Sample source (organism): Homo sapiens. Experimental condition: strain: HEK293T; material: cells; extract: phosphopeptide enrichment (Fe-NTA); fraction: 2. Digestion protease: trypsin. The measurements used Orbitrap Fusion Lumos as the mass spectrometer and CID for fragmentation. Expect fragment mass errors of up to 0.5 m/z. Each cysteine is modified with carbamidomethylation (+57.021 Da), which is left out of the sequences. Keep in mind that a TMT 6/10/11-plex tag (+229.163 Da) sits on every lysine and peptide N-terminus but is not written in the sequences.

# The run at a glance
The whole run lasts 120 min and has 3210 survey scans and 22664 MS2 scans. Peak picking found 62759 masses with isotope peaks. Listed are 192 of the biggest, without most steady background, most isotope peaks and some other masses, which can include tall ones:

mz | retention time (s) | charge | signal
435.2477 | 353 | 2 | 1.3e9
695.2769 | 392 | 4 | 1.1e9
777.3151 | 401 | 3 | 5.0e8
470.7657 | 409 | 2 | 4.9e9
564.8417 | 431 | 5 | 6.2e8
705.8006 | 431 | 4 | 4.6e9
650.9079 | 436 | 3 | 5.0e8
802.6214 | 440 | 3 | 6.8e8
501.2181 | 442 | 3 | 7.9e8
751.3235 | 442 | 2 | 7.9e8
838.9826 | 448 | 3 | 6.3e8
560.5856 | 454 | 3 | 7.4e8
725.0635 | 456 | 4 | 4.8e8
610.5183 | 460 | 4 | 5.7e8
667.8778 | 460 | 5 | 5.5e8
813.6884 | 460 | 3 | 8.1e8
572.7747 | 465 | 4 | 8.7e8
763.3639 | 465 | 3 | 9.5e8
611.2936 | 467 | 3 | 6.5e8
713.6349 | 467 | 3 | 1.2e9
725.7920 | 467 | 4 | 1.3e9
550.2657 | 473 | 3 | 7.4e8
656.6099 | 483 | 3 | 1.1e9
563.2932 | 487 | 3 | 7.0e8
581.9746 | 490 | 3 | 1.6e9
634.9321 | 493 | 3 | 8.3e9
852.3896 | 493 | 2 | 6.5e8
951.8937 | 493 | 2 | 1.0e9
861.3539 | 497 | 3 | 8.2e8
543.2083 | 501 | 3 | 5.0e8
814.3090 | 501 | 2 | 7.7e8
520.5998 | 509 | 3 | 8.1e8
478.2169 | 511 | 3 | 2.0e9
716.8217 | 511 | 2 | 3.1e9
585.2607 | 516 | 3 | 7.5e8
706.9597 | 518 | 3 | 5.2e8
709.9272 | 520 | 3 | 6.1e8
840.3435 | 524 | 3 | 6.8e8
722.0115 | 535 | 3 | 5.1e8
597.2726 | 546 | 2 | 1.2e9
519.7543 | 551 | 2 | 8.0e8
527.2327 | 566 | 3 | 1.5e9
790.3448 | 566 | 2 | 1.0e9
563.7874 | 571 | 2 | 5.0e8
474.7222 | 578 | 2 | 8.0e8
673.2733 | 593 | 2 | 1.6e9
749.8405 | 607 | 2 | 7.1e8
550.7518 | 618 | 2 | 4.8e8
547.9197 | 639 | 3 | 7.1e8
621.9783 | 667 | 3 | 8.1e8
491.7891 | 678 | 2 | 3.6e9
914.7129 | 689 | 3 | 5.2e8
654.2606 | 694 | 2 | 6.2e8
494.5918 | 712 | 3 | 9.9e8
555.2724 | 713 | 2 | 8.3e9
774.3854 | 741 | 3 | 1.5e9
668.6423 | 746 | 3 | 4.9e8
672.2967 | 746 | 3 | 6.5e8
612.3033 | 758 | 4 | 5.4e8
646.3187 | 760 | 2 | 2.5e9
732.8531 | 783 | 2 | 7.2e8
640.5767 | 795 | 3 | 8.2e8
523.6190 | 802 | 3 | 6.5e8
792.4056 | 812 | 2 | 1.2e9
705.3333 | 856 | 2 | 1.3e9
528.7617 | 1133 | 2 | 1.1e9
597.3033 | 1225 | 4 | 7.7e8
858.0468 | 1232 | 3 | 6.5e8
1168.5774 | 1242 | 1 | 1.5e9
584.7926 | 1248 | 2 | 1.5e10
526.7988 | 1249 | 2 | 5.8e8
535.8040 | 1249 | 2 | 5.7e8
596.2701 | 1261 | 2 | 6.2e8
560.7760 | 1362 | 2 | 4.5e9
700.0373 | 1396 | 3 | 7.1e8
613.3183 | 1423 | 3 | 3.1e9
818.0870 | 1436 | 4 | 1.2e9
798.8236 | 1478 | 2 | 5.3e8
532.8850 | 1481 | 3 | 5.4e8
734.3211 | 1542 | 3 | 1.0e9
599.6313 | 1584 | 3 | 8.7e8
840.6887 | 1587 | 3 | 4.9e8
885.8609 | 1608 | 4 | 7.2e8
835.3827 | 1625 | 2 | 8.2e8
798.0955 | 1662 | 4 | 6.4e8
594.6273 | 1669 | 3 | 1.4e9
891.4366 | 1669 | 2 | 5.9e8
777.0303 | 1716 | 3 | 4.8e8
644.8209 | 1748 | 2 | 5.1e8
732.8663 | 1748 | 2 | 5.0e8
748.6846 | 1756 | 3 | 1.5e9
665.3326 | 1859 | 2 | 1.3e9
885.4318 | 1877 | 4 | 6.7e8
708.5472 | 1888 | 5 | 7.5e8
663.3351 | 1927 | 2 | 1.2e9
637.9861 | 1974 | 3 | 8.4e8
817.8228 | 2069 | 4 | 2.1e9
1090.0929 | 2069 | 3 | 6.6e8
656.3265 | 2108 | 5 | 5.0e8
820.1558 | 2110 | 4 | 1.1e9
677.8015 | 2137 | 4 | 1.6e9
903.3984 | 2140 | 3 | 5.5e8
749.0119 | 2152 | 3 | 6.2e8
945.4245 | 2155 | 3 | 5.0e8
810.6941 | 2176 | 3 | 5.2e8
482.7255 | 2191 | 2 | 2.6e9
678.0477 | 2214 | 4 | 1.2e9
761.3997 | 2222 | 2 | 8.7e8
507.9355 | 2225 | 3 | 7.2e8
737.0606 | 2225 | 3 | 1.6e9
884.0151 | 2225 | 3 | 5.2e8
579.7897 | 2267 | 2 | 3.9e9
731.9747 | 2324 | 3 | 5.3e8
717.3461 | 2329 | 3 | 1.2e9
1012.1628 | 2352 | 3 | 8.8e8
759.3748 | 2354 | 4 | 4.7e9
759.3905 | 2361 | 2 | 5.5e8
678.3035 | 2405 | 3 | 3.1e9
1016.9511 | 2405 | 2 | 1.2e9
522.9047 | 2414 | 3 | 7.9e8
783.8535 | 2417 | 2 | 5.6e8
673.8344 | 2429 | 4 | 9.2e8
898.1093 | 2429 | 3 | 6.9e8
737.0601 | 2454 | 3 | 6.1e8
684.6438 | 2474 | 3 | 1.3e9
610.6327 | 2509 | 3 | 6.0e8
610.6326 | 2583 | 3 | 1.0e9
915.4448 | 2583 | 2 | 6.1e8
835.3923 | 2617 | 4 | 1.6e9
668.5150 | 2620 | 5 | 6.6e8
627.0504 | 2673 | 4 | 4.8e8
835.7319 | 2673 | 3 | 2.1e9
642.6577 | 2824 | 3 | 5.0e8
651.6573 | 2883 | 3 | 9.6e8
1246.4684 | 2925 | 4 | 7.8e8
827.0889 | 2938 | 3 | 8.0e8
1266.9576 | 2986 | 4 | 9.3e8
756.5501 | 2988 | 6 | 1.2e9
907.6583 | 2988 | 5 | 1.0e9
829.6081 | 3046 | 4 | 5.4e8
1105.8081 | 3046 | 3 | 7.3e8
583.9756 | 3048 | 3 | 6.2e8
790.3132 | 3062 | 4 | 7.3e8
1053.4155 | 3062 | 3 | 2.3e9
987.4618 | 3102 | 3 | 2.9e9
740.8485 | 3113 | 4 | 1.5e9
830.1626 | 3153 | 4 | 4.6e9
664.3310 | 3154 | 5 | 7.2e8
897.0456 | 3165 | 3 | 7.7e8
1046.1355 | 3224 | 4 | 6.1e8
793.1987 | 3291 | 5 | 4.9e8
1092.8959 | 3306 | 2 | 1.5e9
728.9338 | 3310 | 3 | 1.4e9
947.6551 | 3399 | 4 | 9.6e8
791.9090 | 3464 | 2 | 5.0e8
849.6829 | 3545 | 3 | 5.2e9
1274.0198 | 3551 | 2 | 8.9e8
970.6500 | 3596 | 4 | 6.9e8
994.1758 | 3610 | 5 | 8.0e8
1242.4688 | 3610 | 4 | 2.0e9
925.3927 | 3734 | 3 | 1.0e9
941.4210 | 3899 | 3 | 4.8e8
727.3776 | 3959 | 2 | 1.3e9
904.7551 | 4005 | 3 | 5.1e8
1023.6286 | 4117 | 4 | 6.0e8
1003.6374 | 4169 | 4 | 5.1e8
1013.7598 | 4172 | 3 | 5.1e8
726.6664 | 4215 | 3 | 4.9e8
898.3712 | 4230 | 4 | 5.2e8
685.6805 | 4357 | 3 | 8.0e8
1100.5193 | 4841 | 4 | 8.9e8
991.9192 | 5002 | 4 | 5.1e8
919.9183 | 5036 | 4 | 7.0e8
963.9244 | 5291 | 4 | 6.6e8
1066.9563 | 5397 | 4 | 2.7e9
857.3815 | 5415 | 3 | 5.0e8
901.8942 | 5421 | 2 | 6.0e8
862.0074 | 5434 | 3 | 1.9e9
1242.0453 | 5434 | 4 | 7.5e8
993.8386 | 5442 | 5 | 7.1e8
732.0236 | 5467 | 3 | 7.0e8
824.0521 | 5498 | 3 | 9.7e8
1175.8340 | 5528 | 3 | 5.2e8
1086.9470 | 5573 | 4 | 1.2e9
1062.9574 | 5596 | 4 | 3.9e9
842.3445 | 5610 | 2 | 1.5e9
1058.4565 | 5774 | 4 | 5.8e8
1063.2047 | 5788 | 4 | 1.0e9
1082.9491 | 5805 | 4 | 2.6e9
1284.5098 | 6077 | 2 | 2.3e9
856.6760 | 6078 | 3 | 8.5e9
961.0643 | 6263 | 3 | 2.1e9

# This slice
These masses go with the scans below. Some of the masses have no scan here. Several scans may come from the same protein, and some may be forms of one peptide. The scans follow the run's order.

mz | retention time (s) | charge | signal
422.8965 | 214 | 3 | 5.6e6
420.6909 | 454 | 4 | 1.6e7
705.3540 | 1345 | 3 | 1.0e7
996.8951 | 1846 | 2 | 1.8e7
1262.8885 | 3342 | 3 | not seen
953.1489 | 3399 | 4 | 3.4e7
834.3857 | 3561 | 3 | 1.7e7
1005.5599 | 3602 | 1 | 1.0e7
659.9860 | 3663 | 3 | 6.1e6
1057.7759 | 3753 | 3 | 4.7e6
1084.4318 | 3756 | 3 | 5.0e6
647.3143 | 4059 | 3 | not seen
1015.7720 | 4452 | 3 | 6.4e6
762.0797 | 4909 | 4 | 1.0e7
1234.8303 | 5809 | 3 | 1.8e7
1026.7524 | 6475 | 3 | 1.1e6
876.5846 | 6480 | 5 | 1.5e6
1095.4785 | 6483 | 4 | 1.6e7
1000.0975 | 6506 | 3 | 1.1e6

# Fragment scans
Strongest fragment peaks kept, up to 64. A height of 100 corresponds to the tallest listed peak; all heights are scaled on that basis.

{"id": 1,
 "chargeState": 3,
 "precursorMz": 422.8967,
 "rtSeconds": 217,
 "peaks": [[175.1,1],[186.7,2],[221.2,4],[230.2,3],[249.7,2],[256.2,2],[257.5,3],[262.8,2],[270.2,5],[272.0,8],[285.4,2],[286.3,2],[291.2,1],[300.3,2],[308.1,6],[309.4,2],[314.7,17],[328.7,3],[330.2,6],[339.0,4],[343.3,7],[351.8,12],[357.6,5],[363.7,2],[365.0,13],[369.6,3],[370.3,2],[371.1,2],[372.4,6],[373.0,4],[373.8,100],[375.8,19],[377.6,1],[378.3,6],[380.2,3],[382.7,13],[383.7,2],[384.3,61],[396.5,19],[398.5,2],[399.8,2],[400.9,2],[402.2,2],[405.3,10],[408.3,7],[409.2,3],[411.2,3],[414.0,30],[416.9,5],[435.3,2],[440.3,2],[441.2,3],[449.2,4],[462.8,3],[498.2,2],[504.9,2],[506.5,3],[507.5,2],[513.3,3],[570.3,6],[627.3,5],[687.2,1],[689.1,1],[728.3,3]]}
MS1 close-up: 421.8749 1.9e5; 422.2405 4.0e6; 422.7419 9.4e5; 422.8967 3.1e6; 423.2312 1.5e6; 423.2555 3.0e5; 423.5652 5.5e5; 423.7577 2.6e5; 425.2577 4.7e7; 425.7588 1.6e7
Peaks accounted for: y3 = 441.2; y9++ = 462.8; b4 = 570.3; b5 = 627.3; b5++ = 314.7; y5-H3PO4++ = 272.0; y6-H3PO4++ = 300.3
Peptide matches: {"IGAVGQAVS[Phospho]R": "weak, 55%"}
Source protein: SUN domain-containing protein 1 (SUN1, O94901), if the peptide is right

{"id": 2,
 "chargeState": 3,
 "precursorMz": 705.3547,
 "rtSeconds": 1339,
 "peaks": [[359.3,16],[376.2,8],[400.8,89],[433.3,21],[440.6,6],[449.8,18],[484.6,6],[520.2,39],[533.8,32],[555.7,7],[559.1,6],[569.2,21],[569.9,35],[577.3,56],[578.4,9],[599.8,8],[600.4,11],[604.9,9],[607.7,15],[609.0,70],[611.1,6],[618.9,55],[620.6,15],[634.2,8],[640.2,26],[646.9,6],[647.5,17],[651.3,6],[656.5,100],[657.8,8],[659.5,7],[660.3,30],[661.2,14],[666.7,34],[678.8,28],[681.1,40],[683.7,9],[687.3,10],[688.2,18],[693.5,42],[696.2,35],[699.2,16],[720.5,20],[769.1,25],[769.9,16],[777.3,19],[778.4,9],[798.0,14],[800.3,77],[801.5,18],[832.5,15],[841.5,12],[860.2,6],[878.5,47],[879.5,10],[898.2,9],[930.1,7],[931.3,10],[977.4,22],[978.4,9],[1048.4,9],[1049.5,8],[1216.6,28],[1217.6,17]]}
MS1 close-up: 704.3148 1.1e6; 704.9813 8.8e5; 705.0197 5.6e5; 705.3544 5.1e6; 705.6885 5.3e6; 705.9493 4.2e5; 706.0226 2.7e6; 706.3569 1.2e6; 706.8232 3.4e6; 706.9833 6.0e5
Peaks accounted for: y1 = 376.2; y2 = 433.3; y3 = 520.2; y4 = 577.3; y6 = 777.3; y7 = 878.5; y11 = 1216.6; y11++ = 609.0; b4++ = 359.3; b5 = 898.2; b5++ = 449.8; b7++ = 533.8; b8++ = 569.2; b9++ = 618.9; b12++ = 769.1; b13++ = 798.0; b14++ = 841.5; y4-H2O = 559.1; y5-H2O = 688.2; y7-H2O = 860.2; b5-H3PO4 = 800.3; b5-H3PO4++ = 400.8; b7-H3PO4++ = 484.6; b10-H2O++ = 660.3; b12-H3PO4++ = 720.5; b14-H2O++ = 832.5; y8 or b6-H2O = 977.4; y9 or b7-H2O = 1048.4; y4 13C = 578.4; y6 13C = 778.4; b5-H3PO4 13C = 801.5; y7 13C = 879.5; y11 13C = 1217.6
Peptide matches: {"SERDT[Phospho]PAAVTAEGSGK": "weak, 55%", "S[Phospho]ERDTPAAVTAEGSGK": "weak, 40%"}
Source protein: Zinc finger homeobox protein 4 (ZFHX4, Q86UP3)

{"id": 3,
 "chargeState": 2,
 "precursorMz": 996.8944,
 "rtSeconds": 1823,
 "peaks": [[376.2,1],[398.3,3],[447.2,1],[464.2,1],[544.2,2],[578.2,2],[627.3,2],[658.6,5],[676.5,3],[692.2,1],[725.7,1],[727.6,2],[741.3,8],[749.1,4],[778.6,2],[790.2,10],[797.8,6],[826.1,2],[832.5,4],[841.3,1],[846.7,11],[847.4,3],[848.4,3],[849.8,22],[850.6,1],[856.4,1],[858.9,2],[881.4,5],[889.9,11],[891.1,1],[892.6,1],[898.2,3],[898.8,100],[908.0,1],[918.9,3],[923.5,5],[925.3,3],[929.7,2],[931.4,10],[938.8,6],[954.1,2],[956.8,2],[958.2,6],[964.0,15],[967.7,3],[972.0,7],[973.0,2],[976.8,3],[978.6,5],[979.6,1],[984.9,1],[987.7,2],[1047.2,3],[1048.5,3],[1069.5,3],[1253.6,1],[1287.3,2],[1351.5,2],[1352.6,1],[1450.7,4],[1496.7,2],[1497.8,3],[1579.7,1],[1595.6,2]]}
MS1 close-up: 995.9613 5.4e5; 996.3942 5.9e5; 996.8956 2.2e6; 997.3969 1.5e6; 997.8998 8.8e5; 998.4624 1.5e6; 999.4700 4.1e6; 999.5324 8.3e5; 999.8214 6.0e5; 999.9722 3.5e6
Peaks accounted for: y11++ = 846.7; b2 = 658.6; b5 = 1069.5; b7 = 1351.5; b8 = 1450.7; b9 = 1579.7; b9++ = 790.2; y5-H3PO4 = 544.2; b3-H3PO4 = 727.6; b7-H3PO4 = 1253.6; b8-H3PO4 = 1352.6; b9-H3PO4++ = 741.3; b11-H3PO4++ = 881.4
Peptide matches: {"AKS[Phospho]EDS[Phospho]DVELS[Phospho]D": "strong, 90%"}
Source protein: Zinc finger MYM-type protein 4 (ZMYM4, Q5VZL5)

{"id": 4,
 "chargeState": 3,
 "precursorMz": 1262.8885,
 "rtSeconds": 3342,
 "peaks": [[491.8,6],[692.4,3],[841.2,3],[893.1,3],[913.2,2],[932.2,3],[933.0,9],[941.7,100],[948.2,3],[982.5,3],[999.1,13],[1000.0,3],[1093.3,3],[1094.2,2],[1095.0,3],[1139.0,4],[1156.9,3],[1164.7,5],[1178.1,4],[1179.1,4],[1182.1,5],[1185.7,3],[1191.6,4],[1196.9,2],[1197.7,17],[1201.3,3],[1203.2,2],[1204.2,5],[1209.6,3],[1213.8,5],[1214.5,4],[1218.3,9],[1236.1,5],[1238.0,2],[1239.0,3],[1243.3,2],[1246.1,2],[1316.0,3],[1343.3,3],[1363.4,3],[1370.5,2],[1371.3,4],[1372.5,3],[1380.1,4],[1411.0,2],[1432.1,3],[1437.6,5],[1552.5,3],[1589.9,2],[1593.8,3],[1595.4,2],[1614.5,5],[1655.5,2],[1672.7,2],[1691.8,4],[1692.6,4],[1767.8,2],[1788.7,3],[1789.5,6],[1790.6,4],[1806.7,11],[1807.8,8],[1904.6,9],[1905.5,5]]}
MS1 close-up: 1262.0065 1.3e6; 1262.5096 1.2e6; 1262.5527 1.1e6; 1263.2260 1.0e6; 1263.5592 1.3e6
Peaks accounted for: y8 = 982.5; y8++ = 491.8; y12++ = 692.4; y17++ = 941.7; y18++ = 999.1; y21++ = 1156.9; b7 = 948.2; b14 = 1789.5; b15 = 1904.6; y22-H3PO4++ = 1191.6; y25-H3PO4++ = 1370.5; b15-H3PO4 or b31++ = 1806.7; b14 13C = 1790.6; b15 13C = 1905.5
Peptide matches: {"DSSGQEDETQS[Phospho]SNDDPSQSVASQDAQEIIRPR with an M+1 precursor": "very weak, 35%", "DSSGQEDETQSS[Phospho]NDDPSQSVASQDAQEIIRPR with an M+1 precursor": "very weak, 25%", "DS[Phospho]SGQEDETQSSN[Deamidated]DDPSQSVASQDAQEIIRPR": "very weak, 10%", "DS[Phospho]SGQEDETQ[Deamidated]SSNDDPSQSVASQDAQEIIRPR": "very weak, 5%"}
Source protein: Mesoderm induction early response protein 1 (MIER1, Q8N108), if the peptide is right

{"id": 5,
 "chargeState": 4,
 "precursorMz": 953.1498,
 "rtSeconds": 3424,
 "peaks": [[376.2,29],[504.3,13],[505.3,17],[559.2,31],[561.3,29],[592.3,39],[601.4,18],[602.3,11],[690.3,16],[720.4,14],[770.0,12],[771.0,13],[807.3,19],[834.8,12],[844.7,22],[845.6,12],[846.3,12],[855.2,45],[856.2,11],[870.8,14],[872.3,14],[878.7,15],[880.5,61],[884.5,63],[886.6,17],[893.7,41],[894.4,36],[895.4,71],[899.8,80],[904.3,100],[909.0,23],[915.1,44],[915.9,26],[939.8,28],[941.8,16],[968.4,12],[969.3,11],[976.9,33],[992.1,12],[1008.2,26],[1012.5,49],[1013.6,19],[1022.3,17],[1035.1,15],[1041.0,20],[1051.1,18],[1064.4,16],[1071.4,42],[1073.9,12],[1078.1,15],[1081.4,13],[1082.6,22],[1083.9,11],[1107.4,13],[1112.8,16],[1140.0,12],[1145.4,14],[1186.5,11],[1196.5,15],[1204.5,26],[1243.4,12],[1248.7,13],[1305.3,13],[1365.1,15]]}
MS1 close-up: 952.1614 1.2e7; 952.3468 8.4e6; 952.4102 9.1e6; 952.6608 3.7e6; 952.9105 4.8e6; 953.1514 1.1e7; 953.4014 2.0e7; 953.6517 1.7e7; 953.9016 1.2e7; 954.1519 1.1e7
Peaks accounted for: y1 = 376.2; y2 = 505.3; y3 = 592.3; y4 = 720.4; y5 = 807.3; y7 = 1008.2; y15++ = 880.5; y17++ = 1012.5; y16-H3PO4++ = 915.1; b15-H3PO4++ = 976.9; b17-H3PO4++ = 1073.9; b13++ or b14-H3PO4++ = 893.7
Peptide matches: {"LLDESES[Phospho]AAS[Phospho]S[Phospho]RAPS[Phospho]PPPTASNSSNSQSEK": "weak, 45%", "LLDES[Phospho]ES[Phospho]AAS[Phospho]S[Phospho]RAPSPPPTASNSSNSQSEK": "very weak, 15%"}
Source protein: Mesoderm induction early response protein 1 (MIER1, Q8N108), if the peptide is right

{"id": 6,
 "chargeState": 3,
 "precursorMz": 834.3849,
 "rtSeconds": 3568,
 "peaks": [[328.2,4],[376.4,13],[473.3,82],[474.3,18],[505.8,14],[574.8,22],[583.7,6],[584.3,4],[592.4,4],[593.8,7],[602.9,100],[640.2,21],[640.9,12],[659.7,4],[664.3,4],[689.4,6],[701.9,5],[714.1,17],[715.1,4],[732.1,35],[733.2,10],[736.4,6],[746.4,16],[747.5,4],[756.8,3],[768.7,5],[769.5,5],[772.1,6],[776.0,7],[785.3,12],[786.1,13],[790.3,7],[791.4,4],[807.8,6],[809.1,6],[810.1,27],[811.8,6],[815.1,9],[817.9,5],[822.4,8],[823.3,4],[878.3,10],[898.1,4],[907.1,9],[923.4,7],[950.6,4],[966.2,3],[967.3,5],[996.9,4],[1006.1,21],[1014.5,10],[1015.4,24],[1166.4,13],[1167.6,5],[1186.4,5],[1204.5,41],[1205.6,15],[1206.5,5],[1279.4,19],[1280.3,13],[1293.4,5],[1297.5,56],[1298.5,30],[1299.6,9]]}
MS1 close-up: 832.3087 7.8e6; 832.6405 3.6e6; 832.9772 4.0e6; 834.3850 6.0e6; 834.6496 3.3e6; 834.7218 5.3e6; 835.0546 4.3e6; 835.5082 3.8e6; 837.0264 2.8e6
Peaks accounted for: y1 = 376.4; y2 = 473.3; y4 = 689.4; y9 = 1204.5; y9++ = 602.9; b4 = 664.3; b7 = 923.4; b8++ = 505.8; b11 = 1297.5; b15++ = 878.3; b16++ = 907.1; y9-H2O = 1186.4; b10-H2O = 1166.4; b10-H2O++ = 583.7; b11-H2O = 1279.4; b11-H2O++ = 640.2; b18-H2O++ = 1006.1; b19-H3PO4++ = 1014.5; y5 or y12++ = 746.4; y2 13C = 474.3; b10-H2O 13C = 1167.6; y9 13C = 1205.6; b11-H2O 13C = 1280.3; b11 13C = 1298.5
Peptide matches: {"AS[Phospho]PVGSDSSSIPDDMGSEPK": "moderate, 80%", "ASPVGS[Phospho]DSSSIPDDMGSEPK": "very weak, 5%"}
Source protein: Zinc finger homeobox protein 4 (ZFHX4, Q86UP3)

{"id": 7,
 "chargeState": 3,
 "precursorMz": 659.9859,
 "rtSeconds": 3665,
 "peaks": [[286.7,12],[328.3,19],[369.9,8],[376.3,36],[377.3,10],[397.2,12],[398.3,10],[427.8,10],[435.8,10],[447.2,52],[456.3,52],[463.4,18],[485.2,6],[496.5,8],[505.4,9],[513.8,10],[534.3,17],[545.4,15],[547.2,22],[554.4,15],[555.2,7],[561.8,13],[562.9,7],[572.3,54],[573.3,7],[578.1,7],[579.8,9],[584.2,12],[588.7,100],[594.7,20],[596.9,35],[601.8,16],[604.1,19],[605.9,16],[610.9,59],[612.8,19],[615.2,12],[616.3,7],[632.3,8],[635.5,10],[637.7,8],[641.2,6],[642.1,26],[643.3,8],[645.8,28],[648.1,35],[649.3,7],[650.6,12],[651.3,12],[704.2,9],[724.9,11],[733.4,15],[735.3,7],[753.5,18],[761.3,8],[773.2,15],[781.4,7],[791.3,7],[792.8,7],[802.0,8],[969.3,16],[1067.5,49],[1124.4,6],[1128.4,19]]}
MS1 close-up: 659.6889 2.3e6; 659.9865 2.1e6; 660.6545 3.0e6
Peaks accounted for: y1 = 376.3; y3 = 572.3; y3++ = 286.7; y4 = 753.5; y5++ = 427.8; y6++ = 456.3; y9++ = 637.7; y12++ = 791.3; b1 = 397.2; b7 = 1067.5; b7++ = 534.3; b8 = 1124.4; b12++ = 802.0; y9-H3PO4++ = 588.7; b5-H3PO4 = 773.2; b6-H3PO4++ = 435.8; b8-H3PO4++ = 513.8; b12-H2O++ = 792.8; y8++ or y3-H2O = 554.4; b4 or b10++ = 704.2; y1 13C = 377.3
Peptide matches: {"S[Phospho]PPLS[Phospho]PVGTT[Phospho]PVK": "strong, 95%"}
Source protein: Ashwin (C2orf49, Q9BVC5)

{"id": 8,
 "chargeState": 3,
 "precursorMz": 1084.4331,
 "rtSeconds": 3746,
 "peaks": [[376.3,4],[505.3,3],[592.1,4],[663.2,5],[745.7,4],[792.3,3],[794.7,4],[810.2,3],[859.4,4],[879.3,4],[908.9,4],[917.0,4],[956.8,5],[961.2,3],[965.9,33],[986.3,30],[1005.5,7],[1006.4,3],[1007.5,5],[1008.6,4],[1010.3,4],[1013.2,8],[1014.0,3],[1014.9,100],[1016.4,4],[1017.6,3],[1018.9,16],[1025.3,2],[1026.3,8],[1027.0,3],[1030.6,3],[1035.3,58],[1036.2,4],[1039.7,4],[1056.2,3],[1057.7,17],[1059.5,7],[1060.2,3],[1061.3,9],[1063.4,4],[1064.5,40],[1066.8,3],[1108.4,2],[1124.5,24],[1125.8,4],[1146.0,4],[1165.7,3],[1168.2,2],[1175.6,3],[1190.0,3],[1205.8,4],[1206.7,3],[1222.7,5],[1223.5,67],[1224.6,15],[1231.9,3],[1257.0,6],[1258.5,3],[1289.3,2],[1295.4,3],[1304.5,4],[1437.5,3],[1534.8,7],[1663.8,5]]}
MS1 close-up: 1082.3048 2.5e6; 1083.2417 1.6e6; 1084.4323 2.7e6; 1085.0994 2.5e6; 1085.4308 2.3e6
Peaks accounted for: y1 = 376.3; y2 = 505.3; y4 = 663.2; y5 = 792.3; y6 = 879.3; y8 = 1175.6; y11++ = 794.7; y12++ = 859.4; y13++ = 908.9; y15++ = 1014.9; y16++ = 1064.5; y17++ = 1146.0; y19++ = 1231.9; b7 = 961.2; b8 = 1124.5; b9 = 1223.5; b12 = 1534.8; b13 = 1663.8; y12-H3PO4++ = 810.2; y21-H3PO4++ = 1304.5; y15-H3PO4++ or y14++ = 965.9; b9 13C = 1224.6
Peptide matches: {"SDNENDGYVPDVEMS[Phospho]DS[Phospho]ESEASEK": "strong, 90%", "SDNENDGYVPDVEMS[Phospho]DSES[Phospho]EASEK": "very weak, 5%"}
Source protein: Protein Jade-1 (JADE1, Q6IE81)

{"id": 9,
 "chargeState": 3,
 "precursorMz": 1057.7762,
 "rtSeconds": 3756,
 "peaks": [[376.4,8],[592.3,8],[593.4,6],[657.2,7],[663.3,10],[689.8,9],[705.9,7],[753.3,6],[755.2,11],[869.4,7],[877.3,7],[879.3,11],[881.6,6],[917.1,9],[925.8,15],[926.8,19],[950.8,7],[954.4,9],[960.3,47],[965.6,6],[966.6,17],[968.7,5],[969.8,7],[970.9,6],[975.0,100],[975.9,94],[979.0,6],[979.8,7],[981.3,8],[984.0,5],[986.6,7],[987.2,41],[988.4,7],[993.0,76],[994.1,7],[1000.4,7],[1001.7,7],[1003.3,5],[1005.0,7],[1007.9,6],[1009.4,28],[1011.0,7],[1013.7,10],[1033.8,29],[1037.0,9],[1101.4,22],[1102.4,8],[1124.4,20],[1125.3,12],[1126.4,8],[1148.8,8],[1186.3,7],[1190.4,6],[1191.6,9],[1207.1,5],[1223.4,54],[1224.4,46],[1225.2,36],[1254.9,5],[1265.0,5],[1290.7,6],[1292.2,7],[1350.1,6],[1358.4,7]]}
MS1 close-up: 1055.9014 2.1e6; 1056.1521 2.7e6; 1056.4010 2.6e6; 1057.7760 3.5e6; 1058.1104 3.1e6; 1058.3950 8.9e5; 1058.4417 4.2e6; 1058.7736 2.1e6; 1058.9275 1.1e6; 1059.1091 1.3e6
Against scan 8, the neutral mass is about 79.97 Da lighter. Recurring here: that scan's b8, b9, y1, y4 and y6. Moved by the same mass, divided by the ion's charge: that scan's y11++ to 755.2, y15++ to 975.0.
Peaks accounted for: y1 = 376.4; y3 = 592.3; y4 = 663.3; y6 = 879.3; y11++ = 755.2; y14++ = 926.8; y15++ = 975.0; b8 = 1124.4; b9 = 1223.4; b15++ = 981.3; b19++ = 1190.4; b20++ = 1254.9; y11-H3PO4++ = 705.9; y14-H3PO4++ = 877.3; y15-H3PO4++ = 925.8; b4-H2O = 657.2; b17-H3PO4++ = 1033.8; b8 13C = 1125.3; b9 13C = 1224.4
Peptide matches: {"SDNENDGYVPDVEMS[Phospho]DSESEASEK": "moderate, 65%", "SDNENDGYVPDVEMSDS[Phospho]ESEASEK": "very weak, 20%", "SDNENDGYVPDVEMSDSES[Phospho]EASEK": "very weak, 5%"}
Source protein: Protein Jade-1 (JADE1, Q6IE81)

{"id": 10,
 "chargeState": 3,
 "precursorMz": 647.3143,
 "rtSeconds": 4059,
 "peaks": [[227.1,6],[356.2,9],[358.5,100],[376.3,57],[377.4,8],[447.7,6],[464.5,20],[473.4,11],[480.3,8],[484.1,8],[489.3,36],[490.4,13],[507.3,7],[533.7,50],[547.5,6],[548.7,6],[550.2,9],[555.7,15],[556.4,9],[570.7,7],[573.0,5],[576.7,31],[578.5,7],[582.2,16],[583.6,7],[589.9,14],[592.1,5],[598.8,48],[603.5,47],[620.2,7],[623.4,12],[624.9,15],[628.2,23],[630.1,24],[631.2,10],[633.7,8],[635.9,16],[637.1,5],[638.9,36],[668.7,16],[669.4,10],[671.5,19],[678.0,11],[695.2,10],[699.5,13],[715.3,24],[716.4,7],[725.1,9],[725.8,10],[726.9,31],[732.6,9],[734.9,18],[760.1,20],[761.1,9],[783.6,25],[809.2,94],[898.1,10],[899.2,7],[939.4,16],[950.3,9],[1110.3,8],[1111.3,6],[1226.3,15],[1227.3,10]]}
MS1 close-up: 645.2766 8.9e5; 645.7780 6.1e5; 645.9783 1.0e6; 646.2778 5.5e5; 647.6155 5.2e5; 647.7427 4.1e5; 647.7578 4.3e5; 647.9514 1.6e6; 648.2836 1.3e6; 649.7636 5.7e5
Peaks accounted for: no assignments
Peptide matches: no peptide assigned

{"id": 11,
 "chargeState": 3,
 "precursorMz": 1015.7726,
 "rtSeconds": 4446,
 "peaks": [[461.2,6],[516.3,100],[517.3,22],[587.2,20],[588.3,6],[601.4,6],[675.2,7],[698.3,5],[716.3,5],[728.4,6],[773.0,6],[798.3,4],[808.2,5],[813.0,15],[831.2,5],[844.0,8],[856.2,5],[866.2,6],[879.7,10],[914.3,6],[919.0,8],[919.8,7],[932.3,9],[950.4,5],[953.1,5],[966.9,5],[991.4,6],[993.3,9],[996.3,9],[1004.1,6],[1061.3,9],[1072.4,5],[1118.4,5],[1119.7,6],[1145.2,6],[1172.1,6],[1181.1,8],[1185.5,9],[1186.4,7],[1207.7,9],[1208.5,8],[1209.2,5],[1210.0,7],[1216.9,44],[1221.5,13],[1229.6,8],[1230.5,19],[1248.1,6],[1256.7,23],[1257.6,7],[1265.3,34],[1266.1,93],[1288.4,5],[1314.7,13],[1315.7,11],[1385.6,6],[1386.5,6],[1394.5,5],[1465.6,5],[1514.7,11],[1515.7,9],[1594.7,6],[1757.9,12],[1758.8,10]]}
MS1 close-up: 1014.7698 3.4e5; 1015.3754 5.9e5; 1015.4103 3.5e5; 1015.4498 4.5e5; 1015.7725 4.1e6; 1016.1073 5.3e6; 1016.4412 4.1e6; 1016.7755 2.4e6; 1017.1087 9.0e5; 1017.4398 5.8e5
Peaks accounted for: y4 = 516.3; y5 = 587.2; y6 = 716.3; y10 = 1288.4; b3 = 461.2; b6 = 728.4; b10 = 1185.5; b11 = 1314.7; b12 = 1385.6; b13 = 1514.7; b15++ = 844.0; b16 = 1757.9; b16++ = 879.7; b17++ = 953.1; b21++ = 1230.5; y6-H2O = 698.3; y8-H3PO4 = 914.3; b21-H3PO4++ = 1181.1; b22-H3PO4++ = 1216.9; b22-H2O++ = 1256.7; b21-H2O++ or b21-NH3++ = 1221.5; b22++ or b23-H3PO4++ = 1265.3; y4 13C = 517.3; y5 13C = 588.3; b10 13C = 1186.4; b11 13C = 1315.7; b12 13C = 1386.5; b13 13C = 1515.7; b16 13C = 1758.8
Peptide matches: {"GSSPGIQDTLEAEDGAFET[Phospho]DEAPEDR": "very strong, 98%"}
Source protein: WD repeat-containing protein 3 (WDR3, Q9UNX4)

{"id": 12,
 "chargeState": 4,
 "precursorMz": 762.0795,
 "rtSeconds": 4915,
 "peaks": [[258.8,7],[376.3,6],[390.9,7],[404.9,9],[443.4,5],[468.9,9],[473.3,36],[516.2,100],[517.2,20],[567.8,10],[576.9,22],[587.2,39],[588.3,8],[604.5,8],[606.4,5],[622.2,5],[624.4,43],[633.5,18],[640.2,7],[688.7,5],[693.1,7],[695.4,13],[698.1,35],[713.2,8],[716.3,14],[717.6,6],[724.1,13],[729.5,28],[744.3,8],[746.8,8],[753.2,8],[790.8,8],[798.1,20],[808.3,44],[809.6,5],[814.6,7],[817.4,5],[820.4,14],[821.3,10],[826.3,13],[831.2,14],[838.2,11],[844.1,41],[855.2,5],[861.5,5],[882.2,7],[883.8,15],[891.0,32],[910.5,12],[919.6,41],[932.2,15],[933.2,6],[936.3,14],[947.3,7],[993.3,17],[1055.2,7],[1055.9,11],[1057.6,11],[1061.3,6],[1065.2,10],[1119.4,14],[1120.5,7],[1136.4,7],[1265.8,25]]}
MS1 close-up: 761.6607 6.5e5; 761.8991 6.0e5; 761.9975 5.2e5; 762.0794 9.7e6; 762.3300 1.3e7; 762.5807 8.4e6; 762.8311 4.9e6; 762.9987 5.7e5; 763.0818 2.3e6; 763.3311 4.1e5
The same neutral mass as scan 11, in a different charge state, but 8 min later. A modification may sit on another residue here, which would move the fragments between the two sites. Recurring here: scan 11's y4, y5 and y6.
Peaks accounted for: y4 = 516.2; y4++ = 258.8; y5 = 587.2; y6 = 716.3; y7 = 831.2; y8 = 932.2; y9 = 1061.3; y11++ = 640.2; y14++ = 790.8; y15++ = 826.3; y16++ = 891.0; y17++ = 947.3; y19++ = 1055.9; y20++ = 1119.4; b5 = 695.4; b6 = 808.3; b6++ = 404.9; b7 = 936.3; b7++ = 468.9; b9++ = 576.9; b10++ = 633.5; b11++ = 698.1; b13++ = 798.1; b15++ = 883.8; b16++ = 919.6; b17++ = 993.3; b18++ = 1057.6; b22++ = 1265.8; y15-H2O++ = 817.4; b3-H3PO4 = 443.4; b16-H2O++ = 910.5; y4 13C = 517.2; y5 13C = 588.3; y8 13C = 933.2
Peptide matches: {"GSS[Phospho]PGIQDTLEAEDGAFETDEAPEDR": "moderate, 80%", "GS[Phospho]SPGIQDTLEAEDGAFETDEAPEDR": "very weak, 20%"}
Source protein: WD repeat-containing protein 3 (WDR3, Q9UNX4)

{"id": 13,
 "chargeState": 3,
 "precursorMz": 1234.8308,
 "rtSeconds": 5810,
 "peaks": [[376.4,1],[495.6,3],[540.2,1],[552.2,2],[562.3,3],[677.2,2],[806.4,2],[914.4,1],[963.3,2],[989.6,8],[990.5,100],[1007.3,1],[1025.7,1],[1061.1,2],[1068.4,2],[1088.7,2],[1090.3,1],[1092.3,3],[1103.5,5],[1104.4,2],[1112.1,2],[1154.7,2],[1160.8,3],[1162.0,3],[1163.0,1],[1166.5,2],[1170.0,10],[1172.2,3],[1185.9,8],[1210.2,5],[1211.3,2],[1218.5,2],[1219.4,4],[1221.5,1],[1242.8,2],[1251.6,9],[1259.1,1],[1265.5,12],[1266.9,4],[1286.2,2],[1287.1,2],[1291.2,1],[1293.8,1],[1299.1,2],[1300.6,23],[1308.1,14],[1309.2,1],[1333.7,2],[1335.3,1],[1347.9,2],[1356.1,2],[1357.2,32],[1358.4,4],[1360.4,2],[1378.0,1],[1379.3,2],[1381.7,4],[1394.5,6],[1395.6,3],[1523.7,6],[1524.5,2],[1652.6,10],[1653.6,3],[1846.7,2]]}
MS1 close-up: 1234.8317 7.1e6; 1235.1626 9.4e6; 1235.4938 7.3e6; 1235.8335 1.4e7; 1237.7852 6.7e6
Peaks accounted for: y2 = 562.3; y6 = 990.5; y6++ = 495.6; y7 = 1103.5; y9 = 1381.7; b8 = 1265.5; b9 = 1394.5; b10 = 1523.7; b11 = 1652.6; b18++ = 1300.6; b19++ = 1357.2; b17-H3PO4++ = 1170.0; b18-H3PO4++ = 1251.6; b19-H3PO4++ = 1308.1; y7 13C = 1104.4; b9 13C = 1395.6; b10 13C = 1524.5; b11 13C = 1653.6
Peptide matches: {"Y[Phospho]FDTNSEVEEES[Phospho]EEDEDYIPSEDWK": "weak, 40%", "YFDTNS[Phospho]EVEEES[Phospho]EEDEDYIPSEDWK": "very weak, 35%", "YFDT[Phospho]NSEVEEES[Phospho]EEDEDYIPSEDWK": "very weak, 25%"}
Source protein: Mesoderm induction early response protein 1 (MIER1, Q8N108)

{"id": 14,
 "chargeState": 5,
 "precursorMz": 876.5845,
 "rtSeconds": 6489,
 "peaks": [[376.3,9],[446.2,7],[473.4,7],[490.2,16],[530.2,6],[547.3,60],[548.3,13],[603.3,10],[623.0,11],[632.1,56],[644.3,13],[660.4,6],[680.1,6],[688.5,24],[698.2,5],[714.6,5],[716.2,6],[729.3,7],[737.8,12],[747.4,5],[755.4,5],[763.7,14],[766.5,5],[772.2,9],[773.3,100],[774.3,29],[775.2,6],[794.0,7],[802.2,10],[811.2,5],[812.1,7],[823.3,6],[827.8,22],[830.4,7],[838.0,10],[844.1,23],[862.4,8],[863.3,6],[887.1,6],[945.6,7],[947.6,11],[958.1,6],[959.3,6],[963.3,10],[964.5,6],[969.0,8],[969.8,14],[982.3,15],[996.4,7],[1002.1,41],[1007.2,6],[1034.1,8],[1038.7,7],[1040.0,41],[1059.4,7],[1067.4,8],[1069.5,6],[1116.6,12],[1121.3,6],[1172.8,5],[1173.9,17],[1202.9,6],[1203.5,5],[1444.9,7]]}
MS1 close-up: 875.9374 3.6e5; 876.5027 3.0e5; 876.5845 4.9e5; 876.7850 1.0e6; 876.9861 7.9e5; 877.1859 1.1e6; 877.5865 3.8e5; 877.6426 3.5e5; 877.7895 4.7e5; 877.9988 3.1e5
Peaks accounted for: y1 = 376.3; y2 = 490.2; y3 = 547.3; y4 = 660.4; y5 = 747.4; y6 = 862.4; y7 = 963.3; y9++ = 603.3; y10++ = 632.1; y11++ = 688.5; y12++ = 737.8; b2 = 446.2; b4 = 644.3; b5 = 773.3; b5-H2O = 755.4; y3 13C = 548.3; b5 13C = 774.3; y7 13C = 964.5
Peptide matches: {"SEPTEPGDEDEEDAYS[Phospho]NELDDEEVLGELTDSIGNK": "strong, 85%", "SEPTEPGDEDEEDAY[Phospho]SNELDDEEVLGELTDSIGNK": "very weak, 10%"}
Source protein: Zinc finger homeobox protein 4 (ZFHX4, Q86UP3)

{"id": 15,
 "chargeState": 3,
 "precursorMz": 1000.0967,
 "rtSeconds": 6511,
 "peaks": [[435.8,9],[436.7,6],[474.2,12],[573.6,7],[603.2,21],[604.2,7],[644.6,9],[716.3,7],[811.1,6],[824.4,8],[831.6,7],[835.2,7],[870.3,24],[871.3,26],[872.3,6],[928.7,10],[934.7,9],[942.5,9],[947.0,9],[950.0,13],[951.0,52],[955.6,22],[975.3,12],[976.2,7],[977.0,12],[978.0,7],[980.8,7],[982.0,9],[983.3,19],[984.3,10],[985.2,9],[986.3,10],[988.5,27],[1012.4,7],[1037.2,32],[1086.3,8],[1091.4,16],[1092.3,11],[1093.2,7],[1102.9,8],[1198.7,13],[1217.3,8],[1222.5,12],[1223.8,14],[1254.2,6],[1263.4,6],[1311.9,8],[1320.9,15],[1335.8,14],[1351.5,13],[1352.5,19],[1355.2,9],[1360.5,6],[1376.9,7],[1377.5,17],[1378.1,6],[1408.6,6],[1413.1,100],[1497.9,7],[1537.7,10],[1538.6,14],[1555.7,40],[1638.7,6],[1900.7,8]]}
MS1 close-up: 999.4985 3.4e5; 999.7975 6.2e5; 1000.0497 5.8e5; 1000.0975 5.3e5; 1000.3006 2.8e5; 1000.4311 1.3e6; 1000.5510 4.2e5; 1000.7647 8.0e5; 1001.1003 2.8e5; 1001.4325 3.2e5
Peaks accounted for: y4 = 474.2; y5 = 603.2; y6 = 716.3; y8 = 1012.4; y11 = 1360.5; y14++ = 824.4; b7 = 1091.4; b8 = 1222.5; b9 = 1351.5; b10 = 1408.6; b11 = 1537.7; b12 = 1638.7; b18++ = 1198.7; b20++ = 1320.9; b21++ = 1377.5; b19-H2O++ = 1254.2; y5 13C = 604.2; b7 13C = 1092.3
Peptide matches: {"TLEEEEMMEGETNFSS[Phospho]EIEDLAR": "weak, 60%", "TLEEEEMMEGETNFS[Phospho]SEIEDLAR": "very weak, 30%"}
Source protein: Mesoderm induction early response protein 1 (MIER1, Q8N108)

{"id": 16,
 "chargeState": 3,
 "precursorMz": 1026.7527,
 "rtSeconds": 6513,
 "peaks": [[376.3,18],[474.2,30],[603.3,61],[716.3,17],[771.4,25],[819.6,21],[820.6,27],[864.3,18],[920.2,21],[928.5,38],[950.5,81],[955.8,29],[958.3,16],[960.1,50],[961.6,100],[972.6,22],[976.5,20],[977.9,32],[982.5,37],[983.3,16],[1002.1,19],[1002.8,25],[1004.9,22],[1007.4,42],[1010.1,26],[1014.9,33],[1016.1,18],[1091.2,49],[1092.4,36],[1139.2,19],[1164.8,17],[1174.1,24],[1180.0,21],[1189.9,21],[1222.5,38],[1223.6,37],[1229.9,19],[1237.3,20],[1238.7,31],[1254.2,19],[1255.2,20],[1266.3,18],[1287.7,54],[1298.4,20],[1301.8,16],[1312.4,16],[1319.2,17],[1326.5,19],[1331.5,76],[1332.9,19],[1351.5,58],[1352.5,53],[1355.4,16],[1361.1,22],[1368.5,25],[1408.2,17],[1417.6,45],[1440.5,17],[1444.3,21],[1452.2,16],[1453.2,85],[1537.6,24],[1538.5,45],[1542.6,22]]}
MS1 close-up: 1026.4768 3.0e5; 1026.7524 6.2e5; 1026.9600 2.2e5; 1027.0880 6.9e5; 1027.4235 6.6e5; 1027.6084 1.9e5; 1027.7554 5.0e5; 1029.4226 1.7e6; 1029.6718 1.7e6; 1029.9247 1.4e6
Peaks accounted for: y4 = 474.2; y5 = 603.3; y6 = 716.3; y10 = 1326.5; y11 = 1440.5; y12++ = 771.4; y14++ = 864.3; y15++ = 928.5; b7 = 1091.2; b8 = 1222.5; b9 = 1351.5; b11 = 1537.6; b14++ = 950.5; b18++ = 1238.7; y19-H2O++ = 1180.0; b18-H3PO4++ = 1189.9; b19-H3PO4++ = 1254.2; b21-H3PO4++ = 1368.5; b7 13C = 1092.4; b9 13C = 1352.5
Peptide matches: {"TLEEEEMMEGETNFS[Phospho]S[Phospho]EIEDLAR": "very strong, 98%"}
Source protein: Mesoderm induction early response protein 1 (MIER1, Q8N108)

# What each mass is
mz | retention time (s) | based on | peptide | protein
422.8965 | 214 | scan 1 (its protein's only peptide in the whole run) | IGAVGQAVS[Phospho]R (uncertain) | SUN1, if the peptide is right (rests on one peptide)
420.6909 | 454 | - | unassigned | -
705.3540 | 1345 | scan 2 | SERDT[Phospho]PAAVTAEGSGK (site uncertain) | ZFHX4
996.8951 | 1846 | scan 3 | AKS[Phospho]EDS[Phospho]DVELS[Phospho]D | ZMYM4
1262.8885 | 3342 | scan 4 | DSSGQEDETQS[Phospho]SNDDPSQSVASQDAQEIIRPR with an M+1 precursor (only a guess) | MIER1, if the peptide is right
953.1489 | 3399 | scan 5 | LLDESES[Phospho]AAS[Phospho]S[Phospho]RAPS[Phospho]PPPTASNSSNSQSEK (only a guess) | MIER1, if the peptide is right
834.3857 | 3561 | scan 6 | AS[Phospho]PVGSDSSSIPDDMGSEPK (site uncertain) | ZFHX4
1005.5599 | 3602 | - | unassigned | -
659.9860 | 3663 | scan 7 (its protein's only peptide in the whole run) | S[Phospho]PPLS[Phospho]PVGTT[Phospho]PVK | C2orf49 (rests on one peptide)
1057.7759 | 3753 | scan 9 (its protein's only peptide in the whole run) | SDNENDGYVPDVEMS[Phospho]DSESEASEK (site uncertain) | JADE1 (rests on one peptide)
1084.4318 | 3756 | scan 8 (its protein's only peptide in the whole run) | SDNENDGYVPDVEMS[Phospho]DS[Phospho]ESEASEK (site uncertain) | JADE1 (rests on one peptide)
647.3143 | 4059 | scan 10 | unassigned | -
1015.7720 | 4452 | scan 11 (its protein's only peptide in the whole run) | GSSPGIQDTLEAEDGAFET[Phospho]DEAPEDR | WDR3 (rests on one peptide)
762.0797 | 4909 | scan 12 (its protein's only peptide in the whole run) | GSS[Phospho]PGIQDTLEAEDGAFETDEAPEDR (site uncertain) | WDR3 (rests on one peptide)
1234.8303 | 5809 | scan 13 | Y[Phospho]FDTNSEVEEES[Phospho]EEDEDYIPSEDWK (site uncertain) | MIER1
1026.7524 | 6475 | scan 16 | TLEEEEMMEGETNFS[Phospho]S[Phospho]EIEDLAR | MIER1
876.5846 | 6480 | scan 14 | SEPTEPGDEDEEDAYS[Phospho]NELDDEEVLGELTDSIGNK (site uncertain) | ZFHX4
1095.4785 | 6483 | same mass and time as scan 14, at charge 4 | SEPTEPGDEDEEDAYS[Phospho]NELDDEEVLGELTDSIGNK (site uncertain) | ZFHX4
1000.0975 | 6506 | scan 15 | TLEEEEMMEGETNFSS[Phospho]EIEDLAR (site uncertain) | MIER1

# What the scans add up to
- Scans 2, 6 and 14: 3 peptides of Zinc finger homeobox protein 4 (ZFHX4, Q86UP3). These scans cover residues 464-498, 1259-1274 and 1454-1473 of its 3567 residues.
- Scans 13, 15 and 16: 2 peptides of Mesoderm induction early response protein 1 (MIER1, Q8N108). These scans cover residues 38-60 and 155-179 of its 512 residues. Scans 4 and 5 may belong here too.